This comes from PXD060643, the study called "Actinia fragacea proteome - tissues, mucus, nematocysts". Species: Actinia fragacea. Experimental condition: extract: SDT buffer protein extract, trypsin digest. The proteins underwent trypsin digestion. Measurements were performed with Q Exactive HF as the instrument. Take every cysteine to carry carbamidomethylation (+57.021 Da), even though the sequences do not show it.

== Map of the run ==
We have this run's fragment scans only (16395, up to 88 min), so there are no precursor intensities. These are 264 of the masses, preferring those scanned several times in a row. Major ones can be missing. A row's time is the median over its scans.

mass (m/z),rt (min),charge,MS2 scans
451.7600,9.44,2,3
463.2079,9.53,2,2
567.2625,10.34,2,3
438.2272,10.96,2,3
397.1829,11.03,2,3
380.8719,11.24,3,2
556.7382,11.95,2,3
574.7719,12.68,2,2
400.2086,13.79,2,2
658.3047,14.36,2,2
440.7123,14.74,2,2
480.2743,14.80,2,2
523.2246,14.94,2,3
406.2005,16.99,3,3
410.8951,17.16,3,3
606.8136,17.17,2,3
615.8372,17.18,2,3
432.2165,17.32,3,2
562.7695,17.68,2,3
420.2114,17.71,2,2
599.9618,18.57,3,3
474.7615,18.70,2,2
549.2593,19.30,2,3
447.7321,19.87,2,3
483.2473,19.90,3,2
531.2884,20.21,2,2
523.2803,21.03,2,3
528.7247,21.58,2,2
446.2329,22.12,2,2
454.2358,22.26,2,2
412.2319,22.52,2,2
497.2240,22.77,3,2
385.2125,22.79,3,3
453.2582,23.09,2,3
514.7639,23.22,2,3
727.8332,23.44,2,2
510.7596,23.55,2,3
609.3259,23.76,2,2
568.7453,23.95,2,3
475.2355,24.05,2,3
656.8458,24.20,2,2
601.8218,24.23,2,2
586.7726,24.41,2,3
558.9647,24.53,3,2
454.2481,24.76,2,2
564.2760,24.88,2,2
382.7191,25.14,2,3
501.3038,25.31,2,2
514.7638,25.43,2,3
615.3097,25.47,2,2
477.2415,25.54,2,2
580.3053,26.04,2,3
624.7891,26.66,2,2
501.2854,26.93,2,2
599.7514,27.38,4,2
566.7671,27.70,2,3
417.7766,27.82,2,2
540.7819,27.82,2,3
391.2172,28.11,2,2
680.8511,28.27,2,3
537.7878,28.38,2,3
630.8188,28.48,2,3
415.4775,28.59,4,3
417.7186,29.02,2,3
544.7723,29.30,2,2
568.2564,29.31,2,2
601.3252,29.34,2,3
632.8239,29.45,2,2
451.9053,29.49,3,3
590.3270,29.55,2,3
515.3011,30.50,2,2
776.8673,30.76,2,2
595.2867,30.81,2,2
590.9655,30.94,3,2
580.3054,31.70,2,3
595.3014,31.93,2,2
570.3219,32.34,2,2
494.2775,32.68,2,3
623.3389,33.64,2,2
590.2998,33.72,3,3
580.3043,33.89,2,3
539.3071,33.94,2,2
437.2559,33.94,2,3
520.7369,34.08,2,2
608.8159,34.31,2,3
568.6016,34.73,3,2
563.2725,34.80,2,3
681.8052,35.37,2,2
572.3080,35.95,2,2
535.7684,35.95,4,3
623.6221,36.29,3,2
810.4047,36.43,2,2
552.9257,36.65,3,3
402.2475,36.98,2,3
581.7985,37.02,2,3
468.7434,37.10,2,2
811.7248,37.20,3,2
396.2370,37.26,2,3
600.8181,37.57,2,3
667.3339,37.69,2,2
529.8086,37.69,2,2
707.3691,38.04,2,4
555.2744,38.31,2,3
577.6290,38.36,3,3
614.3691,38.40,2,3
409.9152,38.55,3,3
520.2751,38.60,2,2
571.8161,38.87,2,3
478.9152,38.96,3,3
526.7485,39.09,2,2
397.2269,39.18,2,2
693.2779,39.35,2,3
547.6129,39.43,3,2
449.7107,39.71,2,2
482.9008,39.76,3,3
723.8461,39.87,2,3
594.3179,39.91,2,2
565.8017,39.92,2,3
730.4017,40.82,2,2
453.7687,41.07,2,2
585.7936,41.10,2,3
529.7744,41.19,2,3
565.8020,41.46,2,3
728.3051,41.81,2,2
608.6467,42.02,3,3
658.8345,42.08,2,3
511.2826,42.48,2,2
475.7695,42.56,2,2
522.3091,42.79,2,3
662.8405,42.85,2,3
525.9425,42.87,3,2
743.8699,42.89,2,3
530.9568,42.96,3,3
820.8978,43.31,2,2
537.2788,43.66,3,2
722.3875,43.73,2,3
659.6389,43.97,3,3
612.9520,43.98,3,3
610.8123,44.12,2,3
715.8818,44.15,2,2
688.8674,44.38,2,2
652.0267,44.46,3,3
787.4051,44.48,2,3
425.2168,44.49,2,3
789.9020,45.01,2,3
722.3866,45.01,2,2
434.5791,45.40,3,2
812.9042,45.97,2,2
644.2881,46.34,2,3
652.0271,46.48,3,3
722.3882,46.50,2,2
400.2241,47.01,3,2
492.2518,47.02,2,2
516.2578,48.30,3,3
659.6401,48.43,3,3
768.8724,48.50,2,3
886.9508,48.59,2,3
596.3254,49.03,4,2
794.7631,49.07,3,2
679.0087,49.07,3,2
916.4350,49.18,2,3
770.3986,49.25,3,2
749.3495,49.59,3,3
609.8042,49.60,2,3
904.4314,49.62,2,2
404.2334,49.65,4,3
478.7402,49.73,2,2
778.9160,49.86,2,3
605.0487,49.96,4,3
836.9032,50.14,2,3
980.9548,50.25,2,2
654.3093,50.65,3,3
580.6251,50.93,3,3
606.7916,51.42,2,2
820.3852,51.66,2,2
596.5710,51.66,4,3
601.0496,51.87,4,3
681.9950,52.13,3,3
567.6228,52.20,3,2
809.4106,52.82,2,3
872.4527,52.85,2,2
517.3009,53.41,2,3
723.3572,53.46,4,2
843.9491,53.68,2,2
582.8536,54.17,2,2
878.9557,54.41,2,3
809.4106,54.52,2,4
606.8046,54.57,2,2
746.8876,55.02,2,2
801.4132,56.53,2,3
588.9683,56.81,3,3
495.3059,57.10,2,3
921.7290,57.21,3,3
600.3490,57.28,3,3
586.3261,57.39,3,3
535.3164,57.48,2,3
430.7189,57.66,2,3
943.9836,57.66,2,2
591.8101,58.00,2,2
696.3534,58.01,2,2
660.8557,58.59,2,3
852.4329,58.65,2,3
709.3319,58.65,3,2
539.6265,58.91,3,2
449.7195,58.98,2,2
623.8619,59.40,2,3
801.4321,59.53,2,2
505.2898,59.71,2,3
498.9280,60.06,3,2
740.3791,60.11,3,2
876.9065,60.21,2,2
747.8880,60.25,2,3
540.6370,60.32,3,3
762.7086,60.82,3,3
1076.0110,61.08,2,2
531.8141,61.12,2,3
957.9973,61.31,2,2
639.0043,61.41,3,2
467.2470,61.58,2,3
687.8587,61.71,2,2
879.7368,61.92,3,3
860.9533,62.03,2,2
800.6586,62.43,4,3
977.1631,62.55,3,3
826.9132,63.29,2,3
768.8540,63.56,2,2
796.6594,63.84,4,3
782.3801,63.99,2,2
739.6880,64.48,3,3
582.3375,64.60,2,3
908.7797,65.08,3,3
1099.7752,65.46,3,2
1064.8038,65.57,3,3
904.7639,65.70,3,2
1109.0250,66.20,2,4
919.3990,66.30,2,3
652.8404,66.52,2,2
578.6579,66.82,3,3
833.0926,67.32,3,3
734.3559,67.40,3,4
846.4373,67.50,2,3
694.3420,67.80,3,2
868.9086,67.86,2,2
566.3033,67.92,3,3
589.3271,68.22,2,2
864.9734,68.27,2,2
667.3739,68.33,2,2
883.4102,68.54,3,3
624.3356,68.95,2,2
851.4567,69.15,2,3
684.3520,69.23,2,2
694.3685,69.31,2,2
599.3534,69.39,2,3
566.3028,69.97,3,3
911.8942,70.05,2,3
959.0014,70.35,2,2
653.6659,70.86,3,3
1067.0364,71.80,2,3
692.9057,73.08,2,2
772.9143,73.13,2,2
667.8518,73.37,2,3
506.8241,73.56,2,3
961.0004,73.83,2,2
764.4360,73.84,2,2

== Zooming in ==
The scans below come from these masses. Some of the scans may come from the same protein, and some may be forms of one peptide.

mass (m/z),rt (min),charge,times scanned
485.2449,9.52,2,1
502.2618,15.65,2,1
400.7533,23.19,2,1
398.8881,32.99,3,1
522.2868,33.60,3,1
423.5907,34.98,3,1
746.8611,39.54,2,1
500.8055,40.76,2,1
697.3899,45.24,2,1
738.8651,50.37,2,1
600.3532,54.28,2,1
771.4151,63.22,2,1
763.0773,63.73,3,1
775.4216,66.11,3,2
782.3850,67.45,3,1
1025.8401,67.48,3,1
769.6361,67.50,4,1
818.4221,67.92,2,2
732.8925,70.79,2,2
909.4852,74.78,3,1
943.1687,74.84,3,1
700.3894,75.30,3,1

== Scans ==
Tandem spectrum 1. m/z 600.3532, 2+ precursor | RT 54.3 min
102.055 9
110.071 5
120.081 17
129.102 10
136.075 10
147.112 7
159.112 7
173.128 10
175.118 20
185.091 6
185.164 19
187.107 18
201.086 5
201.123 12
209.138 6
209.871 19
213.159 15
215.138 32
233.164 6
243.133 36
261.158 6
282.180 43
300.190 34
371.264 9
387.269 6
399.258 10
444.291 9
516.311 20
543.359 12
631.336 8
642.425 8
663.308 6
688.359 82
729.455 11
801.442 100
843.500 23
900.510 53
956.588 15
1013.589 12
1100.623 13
ID: VSIVLGDEVLR
Probability: 99%
Marked peaks: 801.442 -> y7, 688.359 -> y6, 900.510 -> y8, 282.180 -> b3-H2O, 300.190 -> b3, 516.311 -> y4, 175.118 -> y1, 185.164 -> int(IV-CO), 187.107 -> b2, 213.159 -> int(IV), 1100.623 -> y10, 201.123 -> int(SI), 1013.589 -> y9, 399.258 -> b4, 173.128 -> int(SI-CO), 102.055 -> imm(E), 371.264 -> a4, 631.336 -> y5, 159.112 -> a2, 387.269 -> y3

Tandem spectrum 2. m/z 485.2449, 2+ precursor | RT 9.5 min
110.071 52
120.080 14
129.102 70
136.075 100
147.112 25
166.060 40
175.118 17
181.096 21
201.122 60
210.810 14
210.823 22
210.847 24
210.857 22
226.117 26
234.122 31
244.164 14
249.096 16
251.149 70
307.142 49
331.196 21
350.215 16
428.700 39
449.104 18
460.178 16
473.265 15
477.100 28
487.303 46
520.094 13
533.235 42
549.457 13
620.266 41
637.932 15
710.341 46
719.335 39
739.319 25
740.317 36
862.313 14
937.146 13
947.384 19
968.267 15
ID: IHVSPECK
Probability: 99%
Marked peaks: 129.102 -> y1-H2O, 251.149 -> b2, 110.071 -> imm(H), 307.142 -> y2, 533.235 -> y4, 620.266 -> y5, 428.700 -> y7²⁺, 719.335 -> y6, 147.112 -> y1, 350.215 -> b3

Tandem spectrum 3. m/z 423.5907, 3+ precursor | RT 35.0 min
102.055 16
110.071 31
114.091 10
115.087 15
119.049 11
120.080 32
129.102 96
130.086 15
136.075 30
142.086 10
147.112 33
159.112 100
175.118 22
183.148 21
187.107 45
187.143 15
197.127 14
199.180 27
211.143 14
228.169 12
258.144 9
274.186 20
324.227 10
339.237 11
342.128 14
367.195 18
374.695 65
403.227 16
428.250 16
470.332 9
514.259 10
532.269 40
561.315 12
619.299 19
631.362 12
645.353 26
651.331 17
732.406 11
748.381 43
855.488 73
ID: SVVKPLLEEVR
Probability: 99%
Marked peaks: 159.112 -> a2, 855.488 -> y7, 187.107 -> b2, 532.269 -> y4, 645.353 -> y5, 175.118 -> y1, 274.186 -> y2, 403.227 -> y3, 102.055 -> imm(E), 428.250 -> y7²⁺, 339.237 -> int(KPL), 514.259 -> y4-H2O, 324.227 -> int(PLL)

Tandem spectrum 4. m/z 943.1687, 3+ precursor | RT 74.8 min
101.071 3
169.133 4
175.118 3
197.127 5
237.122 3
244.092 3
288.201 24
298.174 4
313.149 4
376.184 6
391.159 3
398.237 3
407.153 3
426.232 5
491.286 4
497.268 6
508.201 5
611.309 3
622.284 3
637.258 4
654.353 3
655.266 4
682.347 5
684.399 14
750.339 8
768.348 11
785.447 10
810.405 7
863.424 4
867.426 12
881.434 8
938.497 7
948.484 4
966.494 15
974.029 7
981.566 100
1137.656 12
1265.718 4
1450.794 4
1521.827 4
ID: TYQDFLIPTGGIAGGAQGVPVTPIADIR
Probability: 90%
Marked peaks: 981.566 -> y9, 288.201 -> y2, 684.399 -> y6, 1137.656 -> y11, 768.348 -> b6, 785.447 -> y7, 750.339 -> b6-H2O, 881.434 -> b7, 974.029 -> y21²⁺, 497.268 -> int(PTGGIA), 376.184 -> int(DFL), 197.127 -> int(VP), 426.232 -> int(PTGGI), 508.201 -> b4, 1450.794 -> y15, 169.133 -> int(VP-CO), 491.286 -> y9²⁺, 637.258 -> b5-H2O, 298.174 -> int(PVT), 863.424 -> b7-H2O, 655.266 -> b5, 313.149 -> int(PTGG), 1521.827 -> y16, 1265.718 -> y12, 244.092 -> int(QD), 237.122 -> a2, 407.153 -> int(YQD), 101.071 -> imm(Q), 175.118 -> y1, 391.159 -> int(QDF)

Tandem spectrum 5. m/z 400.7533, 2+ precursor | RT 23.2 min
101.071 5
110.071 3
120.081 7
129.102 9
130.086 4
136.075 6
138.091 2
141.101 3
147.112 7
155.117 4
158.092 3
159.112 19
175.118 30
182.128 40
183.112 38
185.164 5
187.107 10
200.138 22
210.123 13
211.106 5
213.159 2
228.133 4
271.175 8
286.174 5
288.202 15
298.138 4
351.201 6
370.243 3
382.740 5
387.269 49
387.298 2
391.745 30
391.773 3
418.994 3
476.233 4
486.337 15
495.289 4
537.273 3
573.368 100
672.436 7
ID: QVSVVIR
Probability: 99%
Marked peaks: 573.368 -> y5, 387.269 -> y3, 175.118 -> y1, 391.745 -> prec-H2O²⁺, 200.138 -> a2, 159.112 -> int(VS-CO), 486.337 -> y4, 288.202 -> y2, 210.123 -> b2-H2O, 187.107 -> int(VS), 271.175 -> y2-NH3, 672.436 -> y6, 211.106 -> b2-NH3, 185.164 -> int(VI-CO), 286.174 -> int(VSV), 101.071 -> a1, 495.289 -> b5-H2O, 228.133 -> b2, 298.138 -> b3-NH3, 370.243 -> y3-NH3, 158.092 -> y1-NH3, 213.159 -> int(VI)

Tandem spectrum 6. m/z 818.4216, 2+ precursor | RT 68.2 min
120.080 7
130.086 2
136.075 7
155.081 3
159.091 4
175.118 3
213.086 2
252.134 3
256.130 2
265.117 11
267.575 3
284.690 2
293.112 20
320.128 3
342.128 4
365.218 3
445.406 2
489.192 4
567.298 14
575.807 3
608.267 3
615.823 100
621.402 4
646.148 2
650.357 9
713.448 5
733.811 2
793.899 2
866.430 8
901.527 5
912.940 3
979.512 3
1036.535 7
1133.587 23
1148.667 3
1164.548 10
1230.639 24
ID: YEIPPGITDSLFQR
Probability: 99%
Marked peaks: 615.823 -> y11²⁺, 1230.639 -> y11, 1133.587 -> y10, 293.112 -> b2, 567.298 -> y10²⁺, 265.117 -> a2, 650.357 -> y5, 866.430 -> y7, 1036.535 -> y9, 120.080 -> imm(F), 136.075 -> imm(Y), 979.512 -> y8, 155.081 -> int(PG), 175.118 -> y1, 365.218 -> int(IPPG), 252.134 -> int(PPG)

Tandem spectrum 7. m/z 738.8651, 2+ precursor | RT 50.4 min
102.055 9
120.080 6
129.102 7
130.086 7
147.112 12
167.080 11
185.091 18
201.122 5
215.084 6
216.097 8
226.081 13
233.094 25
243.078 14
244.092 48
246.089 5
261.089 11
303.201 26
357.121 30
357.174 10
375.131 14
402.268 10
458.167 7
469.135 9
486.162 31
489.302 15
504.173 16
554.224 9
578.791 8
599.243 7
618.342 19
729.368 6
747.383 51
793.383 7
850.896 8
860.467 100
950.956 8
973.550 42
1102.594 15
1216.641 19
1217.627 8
ID: EMNEIIEESVGVK
Probability: 99%
Marked peaks: 860.467 -> y8, 747.383 -> y7, 244.092 -> int(NE), 973.550 -> y9, 486.162 -> b4-H2O, 357.121 -> b3-H2O, 303.201 -> y3, 233.094 -> a2, 618.342 -> y6, 1216.641 -> y11, 504.173 -> b4, 489.302 -> y5, 1102.594 -> y10, 243.078 -> b2-H2O, 375.131 -> b3, 226.081 -> int(NE-H2O), 147.112 -> y1, 261.089 -> b2, 357.174 -> int(NEI), 402.268 -> y4, 102.055 -> a1, 216.097 -> int(NE-CO), 130.086 -> y1-NH3, 129.102 -> y1-H2O, 599.243 -> b5-H2O, 729.368 -> y7-H2O, 246.089 -> int(MN)

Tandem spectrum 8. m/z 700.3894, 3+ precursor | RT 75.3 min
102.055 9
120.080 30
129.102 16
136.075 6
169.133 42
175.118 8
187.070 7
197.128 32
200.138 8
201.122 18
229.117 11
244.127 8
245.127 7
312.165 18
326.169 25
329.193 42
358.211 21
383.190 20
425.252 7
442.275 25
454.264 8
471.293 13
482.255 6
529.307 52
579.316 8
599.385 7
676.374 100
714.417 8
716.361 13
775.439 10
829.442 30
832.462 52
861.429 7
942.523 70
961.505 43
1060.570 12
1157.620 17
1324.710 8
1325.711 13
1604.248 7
ID: DLDKPFLLPVEGVFSIPGR
Probability: 99%
Marked peaks: 676.374 -> y6, 942.523 -> b8, 529.307 -> y5, 832.462 -> y8, 961.505 -> y9, 329.193 -> y3, 169.133 -> int(PV-CO), 197.128 -> int(PV), 120.080 -> imm(F), 829.442 -> b7, 326.169 -> int(PVE), 442.275 -> y4, 358.211 -> int(PFL), 383.190 -> int(PVEG), 201.122 -> a2, 312.165 -> y3-NH3, 1157.620 -> y11, 716.361 -> b6, 471.293 -> int(PFLL), 1060.570 -> y10, 229.117 -> b2, 775.439 -> y7, 102.055 -> imm(E), 454.264 -> int(LDKP), 244.127 -> int(DK), 1324.710 -> b12, 579.316 -> y11²⁺, 175.118 -> y1, 187.070 -> int(EG), 245.127 -> int(PF), 425.252 -> y4-NH3, 482.255 -> int(PVEGV)

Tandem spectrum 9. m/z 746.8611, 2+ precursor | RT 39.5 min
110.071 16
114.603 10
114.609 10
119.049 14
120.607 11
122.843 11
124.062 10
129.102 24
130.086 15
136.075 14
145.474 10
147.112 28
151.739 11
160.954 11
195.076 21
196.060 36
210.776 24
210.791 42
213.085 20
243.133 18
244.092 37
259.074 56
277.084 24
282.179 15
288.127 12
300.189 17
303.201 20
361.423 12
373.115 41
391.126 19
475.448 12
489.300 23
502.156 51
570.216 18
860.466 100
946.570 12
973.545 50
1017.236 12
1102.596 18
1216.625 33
Compared with scan 7, the neutral mass is about 15.99 Da heavier. Recurring here: scan 7's y1, y3, y5, y8, y9, y10 and y11. Shifted by that mass: that scan's b2 to 277.084, b3 to 391.126.
ID: EM(ox)NEIIEESVGVK
Probability: 99%
Marked peaks: 860.466 -> y8, 259.074 -> b2-H2O, 502.156 -> b4-H2O, 973.545 -> y9, 373.115 -> b3-H2O, 244.092 -> int(NE), 1216.625 -> y11, 147.112 -> y1, 277.084 -> b2, 129.102 -> y1-H2O, 489.300 -> y5, 213.085 -> b2-CH4SO, 303.201 -> y3, 391.126 -> b3, 243.133 -> int(EI), 1102.596 -> y10, 130.086 -> y1-NH3

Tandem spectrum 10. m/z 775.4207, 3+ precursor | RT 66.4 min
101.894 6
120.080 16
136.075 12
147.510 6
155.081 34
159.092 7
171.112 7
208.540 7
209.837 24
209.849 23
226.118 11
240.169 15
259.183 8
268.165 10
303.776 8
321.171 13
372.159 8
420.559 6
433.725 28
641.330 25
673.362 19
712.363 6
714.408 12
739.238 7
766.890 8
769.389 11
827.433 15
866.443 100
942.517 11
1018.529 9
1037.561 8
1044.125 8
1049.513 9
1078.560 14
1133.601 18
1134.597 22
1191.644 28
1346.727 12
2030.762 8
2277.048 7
ID: GPPGPPGLPGPPGLPGLPGAPAGPSGR
Probability: 90%
Marked peaks: 866.443 -> y10, 155.081 -> b2, 1191.644 -> b14, 433.725 -> y10²⁺, 641.330 -> y7, 1134.597 -> y13 isotope, 673.362 -> b8, 1133.601 -> y13, 827.433 -> b10, 1078.560 -> b13, 321.171 -> y7²⁺, 226.118 -> int(PGA), 769.389 -> y9, 268.165 -> int(PGL), 1018.529 -> y12-H2O, 171.112 -> int(GL), 712.363 -> y8

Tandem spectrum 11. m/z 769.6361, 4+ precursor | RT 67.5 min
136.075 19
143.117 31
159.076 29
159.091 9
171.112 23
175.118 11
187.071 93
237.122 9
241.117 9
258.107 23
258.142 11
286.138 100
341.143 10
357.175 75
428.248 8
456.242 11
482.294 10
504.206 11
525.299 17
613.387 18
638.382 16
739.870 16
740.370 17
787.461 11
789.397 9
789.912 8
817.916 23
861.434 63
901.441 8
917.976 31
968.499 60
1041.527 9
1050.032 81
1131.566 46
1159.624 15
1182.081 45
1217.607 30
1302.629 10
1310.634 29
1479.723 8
ID: DAVAVGEATYYTLSGVGFDKEDKED(me)LIR
Probability: 45%
Close rivals: DAVAVGEATYYTLSGVGFDKEDKE(me)DLIR (30%); DAVAVGEATYYTLSGVGFDKEDK(me)EDLIR (10%)
Localization is not certain.
Marked peaks, assuming the first: 286.138 -> b3, 187.071 -> b2, 1050.032 -> y18²⁺, 357.175 -> b4, 861.434 -> y15²⁺, 968.499 -> y17²⁺, 1131.566 -> y19²⁺, 1182.081 -> y20²⁺, 143.117 -> int(AV-CO), 917.976 -> y16²⁺, 1217.607 -> y21²⁺, 159.076 -> a2, 1310.634 -> y23²⁺, 171.112 -> int(AV), 258.107 -> int(GEA), 817.916 -> y14²⁺, 136.075 -> imm(Y), 740.370 -> y12²⁺ isotope, 739.870 -> y12²⁺, 1159.624 -> y9, 456.242 -> b5, 175.118 -> y1, 787.461 -> y6, 258.142 -> a3, 428.248 -> a5

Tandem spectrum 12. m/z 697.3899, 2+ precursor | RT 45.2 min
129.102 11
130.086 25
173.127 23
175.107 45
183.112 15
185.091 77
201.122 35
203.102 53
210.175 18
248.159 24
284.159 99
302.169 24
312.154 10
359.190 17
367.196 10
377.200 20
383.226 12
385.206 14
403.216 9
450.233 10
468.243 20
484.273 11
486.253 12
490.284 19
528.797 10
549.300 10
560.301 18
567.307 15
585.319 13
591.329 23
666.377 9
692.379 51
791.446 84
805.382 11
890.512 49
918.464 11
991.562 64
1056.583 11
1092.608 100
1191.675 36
ID: TTVTTVVTTIETK
Probability: 99%
Marked peaks: 1092.608 -> y10, 284.159 -> b3-H2O, 791.446 -> y7, 185.091 -> b2-H2O, 991.562 -> y9, 203.102 -> b2, 692.379 -> y6, 890.512 -> y8, 175.107 -> a2, 1191.675 -> y11, 201.122 -> int(TV), 130.086 -> y1-NH3, 248.159 -> y2, 302.169 -> b3, 591.329 -> y5, 173.127 -> int(TV-CO), 377.200 -> y3, 490.284 -> y4, 359.190 -> y3-H2O, 183.112 -> int(TV-H2O), 385.206 -> b4-H2O, 585.319 -> b6-H2O, 486.253 -> b5-H2O, 129.102 -> y1-H2O, 403.216 -> b4

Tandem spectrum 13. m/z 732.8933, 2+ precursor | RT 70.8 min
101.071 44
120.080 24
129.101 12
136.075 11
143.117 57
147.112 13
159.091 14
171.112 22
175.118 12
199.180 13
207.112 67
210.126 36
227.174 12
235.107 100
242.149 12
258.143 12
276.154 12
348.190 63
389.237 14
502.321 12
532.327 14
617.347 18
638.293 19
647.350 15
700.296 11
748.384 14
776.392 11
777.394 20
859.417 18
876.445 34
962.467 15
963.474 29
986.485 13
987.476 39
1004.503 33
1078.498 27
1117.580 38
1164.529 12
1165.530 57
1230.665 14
ID: no confident match

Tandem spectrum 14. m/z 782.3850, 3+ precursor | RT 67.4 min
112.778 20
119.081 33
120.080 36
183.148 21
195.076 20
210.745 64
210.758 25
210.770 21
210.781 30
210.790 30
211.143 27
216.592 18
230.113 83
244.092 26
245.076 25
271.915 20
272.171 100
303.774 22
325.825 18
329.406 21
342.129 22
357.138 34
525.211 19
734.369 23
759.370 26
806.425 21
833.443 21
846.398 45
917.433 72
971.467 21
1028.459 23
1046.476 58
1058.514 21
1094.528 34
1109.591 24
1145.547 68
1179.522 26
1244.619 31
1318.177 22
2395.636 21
ID: TQMNDLLDGLVVEASSGTHTTR
Probability: 90%
Marked peaks: 230.113 -> b2, 917.433 -> y9, 1145.547 -> y11, 1046.476 -> y10, 846.398 -> y8, 1244.619 -> y12, 759.370 -> y7, 1028.459 -> y10-H2O, 1058.514 -> y20²⁺

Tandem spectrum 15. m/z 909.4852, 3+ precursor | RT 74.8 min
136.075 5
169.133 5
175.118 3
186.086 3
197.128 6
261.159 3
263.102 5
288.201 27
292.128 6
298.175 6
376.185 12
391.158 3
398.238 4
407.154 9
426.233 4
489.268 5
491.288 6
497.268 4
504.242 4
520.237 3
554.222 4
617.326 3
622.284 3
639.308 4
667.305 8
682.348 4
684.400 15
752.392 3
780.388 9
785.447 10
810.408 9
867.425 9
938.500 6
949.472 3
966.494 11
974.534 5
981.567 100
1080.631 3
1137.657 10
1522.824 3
Compared with scan 4, the neutral mass is about 101.05 Da lighter. Shared peaks include scan 4's y1, y2, y6, y7, y9, y9²⁺ and y11. Moved by the same mass: that scan's b4 to 407.154 (b3 here), b5 to 554.222 (b4 here), b6 to 667.305 (b5 here), b7 to 780.388 (b6 here).
ID: YQDFLIPTGGIAGGAQGVPVTPIADIR
Probability: 90%
Marked peaks: 981.567 -> y9, 288.201 -> y2, 684.400 -> y6, 376.185 -> int(DFL), 785.447 -> y7, 1137.657 -> y11, 407.154 -> b3, 780.388 -> b6, 667.305 -> b5, 491.288 -> y9²⁺, 197.128 -> int(VP), 298.175 -> int(PVT), 292.128 -> b2, 263.102 -> int(DF), 169.133 -> int(VP-CO), 489.268 -> int(DFLI), 136.075 -> imm(Y), 497.268 -> int(PTGGIA), 426.233 -> int(PTGGI), 639.308 -> a5, 554.222 -> b4, 504.242 -> int(QDFL), 186.086 -> int(QG), 391.158 -> int(QDF), 261.159 -> int(FL), 175.118 -> y1, 752.392 -> a6, 1080.631 -> y10

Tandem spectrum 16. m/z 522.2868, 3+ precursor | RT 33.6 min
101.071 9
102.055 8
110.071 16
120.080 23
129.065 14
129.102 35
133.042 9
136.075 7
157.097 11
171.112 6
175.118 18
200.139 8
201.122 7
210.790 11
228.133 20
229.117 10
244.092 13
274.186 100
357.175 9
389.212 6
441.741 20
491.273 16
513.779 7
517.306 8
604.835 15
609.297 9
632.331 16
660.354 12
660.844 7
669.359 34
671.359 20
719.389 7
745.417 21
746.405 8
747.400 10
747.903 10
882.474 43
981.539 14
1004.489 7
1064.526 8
ID: AGVENLVHIDKDVR
Probability: 99%
Marked peaks: 274.186 -> y2, 882.474 -> y7, 129.102 -> int(GV-CO), 669.359 -> y11²⁺, 745.417 -> y6, 228.133 -> b3, 441.741 -> y7²⁺, 175.118 -> y1, 632.331 -> y5, 110.071 -> imm(H), 491.273 -> y8²⁺, 604.835 -> y10²⁺, 981.539 -> y8, 129.065 -> b2, 244.092 -> int(EN), 660.354 -> y11-H2O²⁺, 157.097 -> int(GV), 747.903 -> y13²⁺ isotope, 747.400 -> y13²⁺, 229.117 -> int(VE), 357.175 -> b4, 101.071 -> a2, 517.306 -> y4, 102.055 -> imm(E), 200.139 -> a3, 201.122 -> int(VE-CO), 660.844 -> y11-NH3²⁺, 389.212 -> y3

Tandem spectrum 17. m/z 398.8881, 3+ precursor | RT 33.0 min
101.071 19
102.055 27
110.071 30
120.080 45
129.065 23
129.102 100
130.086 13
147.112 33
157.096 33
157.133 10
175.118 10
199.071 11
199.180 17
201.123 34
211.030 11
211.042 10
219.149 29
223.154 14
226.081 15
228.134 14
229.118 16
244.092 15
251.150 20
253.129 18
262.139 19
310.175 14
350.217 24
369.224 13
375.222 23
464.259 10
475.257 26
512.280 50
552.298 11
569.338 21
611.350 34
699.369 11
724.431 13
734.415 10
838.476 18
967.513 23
Against scan 16, this peptide measures about 370.20 Da lighter. Shared peaks include scan 16's b2 and b3. Shifted by that mass: that scan's y4 to 147.112 (y1 here), y5 to 262.139 (y2 here), y6 to 375.222 (y3 here), y7 to 512.280 (y4 here), y8 to 611.350 (y5 here).
ID: AGVENLVHIDK
Probability: 99%
Marked peaks: 129.102 -> y1-H2O, 512.280 -> y4, 611.350 -> y5, 147.112 -> y1, 110.071 -> imm(H), 102.055 -> imm(E), 475.257 -> y8-H2O²⁺, 350.217 -> int(LVH), 129.065 -> b2, 967.513 -> y8, 375.222 -> y3, 101.071 -> a2, 262.139 -> y2, 838.476 -> y7, 228.134 -> b3, 130.086 -> y1-NH3, 724.431 -> y6, 464.259 -> int(NLVH)

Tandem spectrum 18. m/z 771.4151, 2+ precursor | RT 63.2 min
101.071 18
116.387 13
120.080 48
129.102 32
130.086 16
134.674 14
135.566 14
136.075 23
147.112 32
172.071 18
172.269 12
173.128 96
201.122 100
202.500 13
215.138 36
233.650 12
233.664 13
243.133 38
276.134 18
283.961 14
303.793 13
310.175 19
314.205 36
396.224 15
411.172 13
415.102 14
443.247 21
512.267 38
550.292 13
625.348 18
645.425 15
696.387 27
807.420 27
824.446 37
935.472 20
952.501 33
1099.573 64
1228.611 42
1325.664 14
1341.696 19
ID: SLLEFQQALTTYK
Probability: 99%
Marked peaks: 201.122 -> b2, 173.128 -> a2, 1099.573 -> y9, 120.080 -> imm(F), 1228.611 -> y10, 243.133 -> int(LE), 512.267 -> y4, 824.446 -> y7, 314.205 -> b3, 215.138 -> int(LT), 952.501 -> y8, 129.102 -> y1-H2O, 147.112 -> y1, 807.420 -> y7-NH3, 696.387 -> y6, 136.075 -> imm(Y), 443.247 -> b4, 935.472 -> y8-NH3, 310.175 -> y2, 1341.696 -> y11, 276.134 -> int(FQ), 101.071 -> imm(Q), 625.348 -> y5, 130.086 -> y1-NH3, 550.292 -> y9²⁺

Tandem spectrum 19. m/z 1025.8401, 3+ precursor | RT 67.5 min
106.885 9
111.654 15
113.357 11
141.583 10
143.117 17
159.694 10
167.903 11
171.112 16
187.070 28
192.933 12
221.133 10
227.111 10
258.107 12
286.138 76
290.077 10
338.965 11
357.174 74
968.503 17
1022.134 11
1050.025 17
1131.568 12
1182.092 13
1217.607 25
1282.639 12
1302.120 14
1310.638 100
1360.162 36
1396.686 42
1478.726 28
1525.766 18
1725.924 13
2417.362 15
ID: unassigned

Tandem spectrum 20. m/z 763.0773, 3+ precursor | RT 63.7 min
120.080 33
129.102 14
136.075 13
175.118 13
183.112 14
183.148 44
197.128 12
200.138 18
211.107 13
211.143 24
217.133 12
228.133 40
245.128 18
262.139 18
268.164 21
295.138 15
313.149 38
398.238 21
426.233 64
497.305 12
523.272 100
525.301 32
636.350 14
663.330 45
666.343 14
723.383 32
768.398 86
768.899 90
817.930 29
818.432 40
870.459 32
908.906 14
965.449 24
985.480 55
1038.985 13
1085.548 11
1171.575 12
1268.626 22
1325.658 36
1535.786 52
ID: INPTNIVPIGPSVDFSLPHNR
Probability: 99%
Marked peaks: 523.272 -> y4, 768.899 -> y14²⁺ isotope, 768.398 -> y14²⁺, 426.233 -> b4, 985.480 -> y8, 1535.786 -> y14, 663.330 -> y12²⁺, 183.148 -> int(PI-CO), 818.432 -> y15²⁺ isotope, 228.133 -> b2, 313.149 -> int(NPT), 1325.658 -> y12, 120.080 -> imm(F), 723.383 -> y6, 870.459 -> y7, 525.301 -> int(PTNIV), 817.930 -> y15²⁺, 211.143 -> int(PI), 1268.626 -> y11, 268.164 -> int(PIG), 398.238 -> a4, 262.139 -> y4²⁺, 200.138 -> a2, 295.138 -> int(NPT-H2O), 636.350 -> y5, 175.118 -> y1, 211.107 -> b2-NH3, 1171.575 -> y10, 197.128 -> int(VP)

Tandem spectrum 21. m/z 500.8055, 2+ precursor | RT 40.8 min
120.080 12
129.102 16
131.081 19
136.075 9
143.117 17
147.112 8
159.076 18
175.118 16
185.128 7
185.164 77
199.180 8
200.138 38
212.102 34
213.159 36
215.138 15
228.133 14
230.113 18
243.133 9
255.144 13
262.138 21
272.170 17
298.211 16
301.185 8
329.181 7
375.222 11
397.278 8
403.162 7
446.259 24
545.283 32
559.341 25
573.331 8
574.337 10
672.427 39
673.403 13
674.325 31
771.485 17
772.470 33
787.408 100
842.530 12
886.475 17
ID: ASAVLIAIDK
Probability: 99%
Marked peaks: 672.427 -> y6, 212.102 -> b3-H2O, 559.341 -> y5, 446.259 -> y4, 262.138 -> y2, 131.081 -> a2, 159.076 -> b2, 230.113 -> b3, 129.102 -> y1-H2O, 298.211 -> int(LIA), 842.530 -> y8, 375.222 -> y3, 301.185 -> a4, 147.112 -> y1, 397.278 -> int(AVLI), 329.181 -> b4

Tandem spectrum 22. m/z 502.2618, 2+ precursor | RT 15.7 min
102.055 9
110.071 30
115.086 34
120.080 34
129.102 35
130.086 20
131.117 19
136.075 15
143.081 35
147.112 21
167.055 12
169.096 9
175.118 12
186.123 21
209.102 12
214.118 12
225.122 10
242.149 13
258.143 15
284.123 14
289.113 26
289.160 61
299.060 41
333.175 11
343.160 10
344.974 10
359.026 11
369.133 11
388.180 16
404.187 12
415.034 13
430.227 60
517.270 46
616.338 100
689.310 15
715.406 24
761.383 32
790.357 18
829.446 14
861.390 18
ID: SSNVVIDNR
Probability: 99%
Marked peaks: 616.338 -> y5, 289.160 -> y2, 517.270 -> y4, 289.113 -> b3, 715.406 -> y6, 388.180 -> b4, 829.446 -> y7, 175.118 -> y1, 404.187 -> y3, 343.160 -> int(IDN)

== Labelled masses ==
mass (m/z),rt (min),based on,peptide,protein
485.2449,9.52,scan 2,IHVSPECK,Guanylate cyclase (A0A6P8HXB2)
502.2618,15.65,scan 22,SSNVVIDNR,Guanylate cyclase (A0A6P8HXB2)
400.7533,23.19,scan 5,QVSVVIR,Counting factor 60-like (A0A6P8I8L1)
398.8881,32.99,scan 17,AGVENLVHIDK,Alpha-adducin-like (A0A6P8HNR1)
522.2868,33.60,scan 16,AGVENLVHIDKDVR,Alpha-adducin-like (A0A6P8HNR1)
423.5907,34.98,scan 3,SVVKPLLEEVR,Counting factor 60-like (A0A6P8I8L1)
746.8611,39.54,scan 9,EM(ox)NEIIEESVGVK,Alpha-adducin-like (A0A6P8HNR1)
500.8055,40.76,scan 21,ASAVLIAIDK,Guanylate cyclase (A0A6P8HXB2)
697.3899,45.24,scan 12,TTVTTVVTTIETK,Alpha-adducin-like (A0A6P8HNR1)
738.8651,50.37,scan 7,EMNEIIEESVGVK,Alpha-adducin-like (A0A6P8HNR1)
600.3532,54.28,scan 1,VSIVLGDEVLR,Alpha-adducin-like (A0A6P8HNR1)
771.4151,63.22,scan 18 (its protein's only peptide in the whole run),SLLEFQQALTTYK,26S proteasome non-ATPase regulatory subunit 11A-like (A0A6P8HG69) (rests on one peptide)
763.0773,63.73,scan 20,INPTNIVPIGPSVDFSLPHNR,Uncharacterized protein LOC116295164 (A0A6P8I1K6)
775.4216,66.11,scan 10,GPPGPPGLPGPPGLPGLPGAPAGPSGR,-
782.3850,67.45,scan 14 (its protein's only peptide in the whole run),TQMNDLLDGLVVEASSGTHTTR,Myc box-dependent-interacting protein 1-like (A0A6P8IHH7) (rests on one peptide)
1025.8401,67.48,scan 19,unlabelled,-
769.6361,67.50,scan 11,DAVAVGEATYYTLSGVGFDKEDKED(me)LIR (only a guess),"Alpha-adducin-like (A0A6P8HNR1), if the peptide is right"
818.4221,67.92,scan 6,YEIPPGITDSLFQR,Counting factor 60-like (A0A6P8I8L1)
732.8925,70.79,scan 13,unlabelled,-
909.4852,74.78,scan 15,YQDFLIPTGGIAGGAQGVPVTPIADIR,Alpha-adducin-like (A0A6P8HNR1)
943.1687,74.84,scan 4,TYQDFLIPTGGIAGGAQGVPVTPIADIR,Alpha-adducin-like (A0A6P8HNR1)
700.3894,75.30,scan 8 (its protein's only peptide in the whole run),DLDKPFLLPVEGVFSIPGR,Elongation factor Tu (A0A6P8JA76) (rests on one peptide)

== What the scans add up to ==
- Scans 1, 4, 7, 9, 12, 15, 16 and 17: 7 peptides of Alpha-adducin-like (LOC116291292, A0A6P8HNR1, Actinia tenebrosa). These scans cover residues 53-63, 87-114, 319-332, 472-484 and 509-521 of its 592 residues. Scan 11 may belong here too.
- Scans 2, 21 and 22: 3 peptides of Guanylate cyclase (LOC116296150, A0A6P8HXB2, Actinia tenebrosa). These scans cover residues 63-72, 652-660 and 1005-1012 of its 1067 residues.
- Scans 3, 5 and 6: 3 peptides of Counting factor 60-like (LOC116299823, A0A6P8I8L1, Actinia tenebrosa). These scans cover residues 49-55, 231-241 and 270-283 of its 448 residues.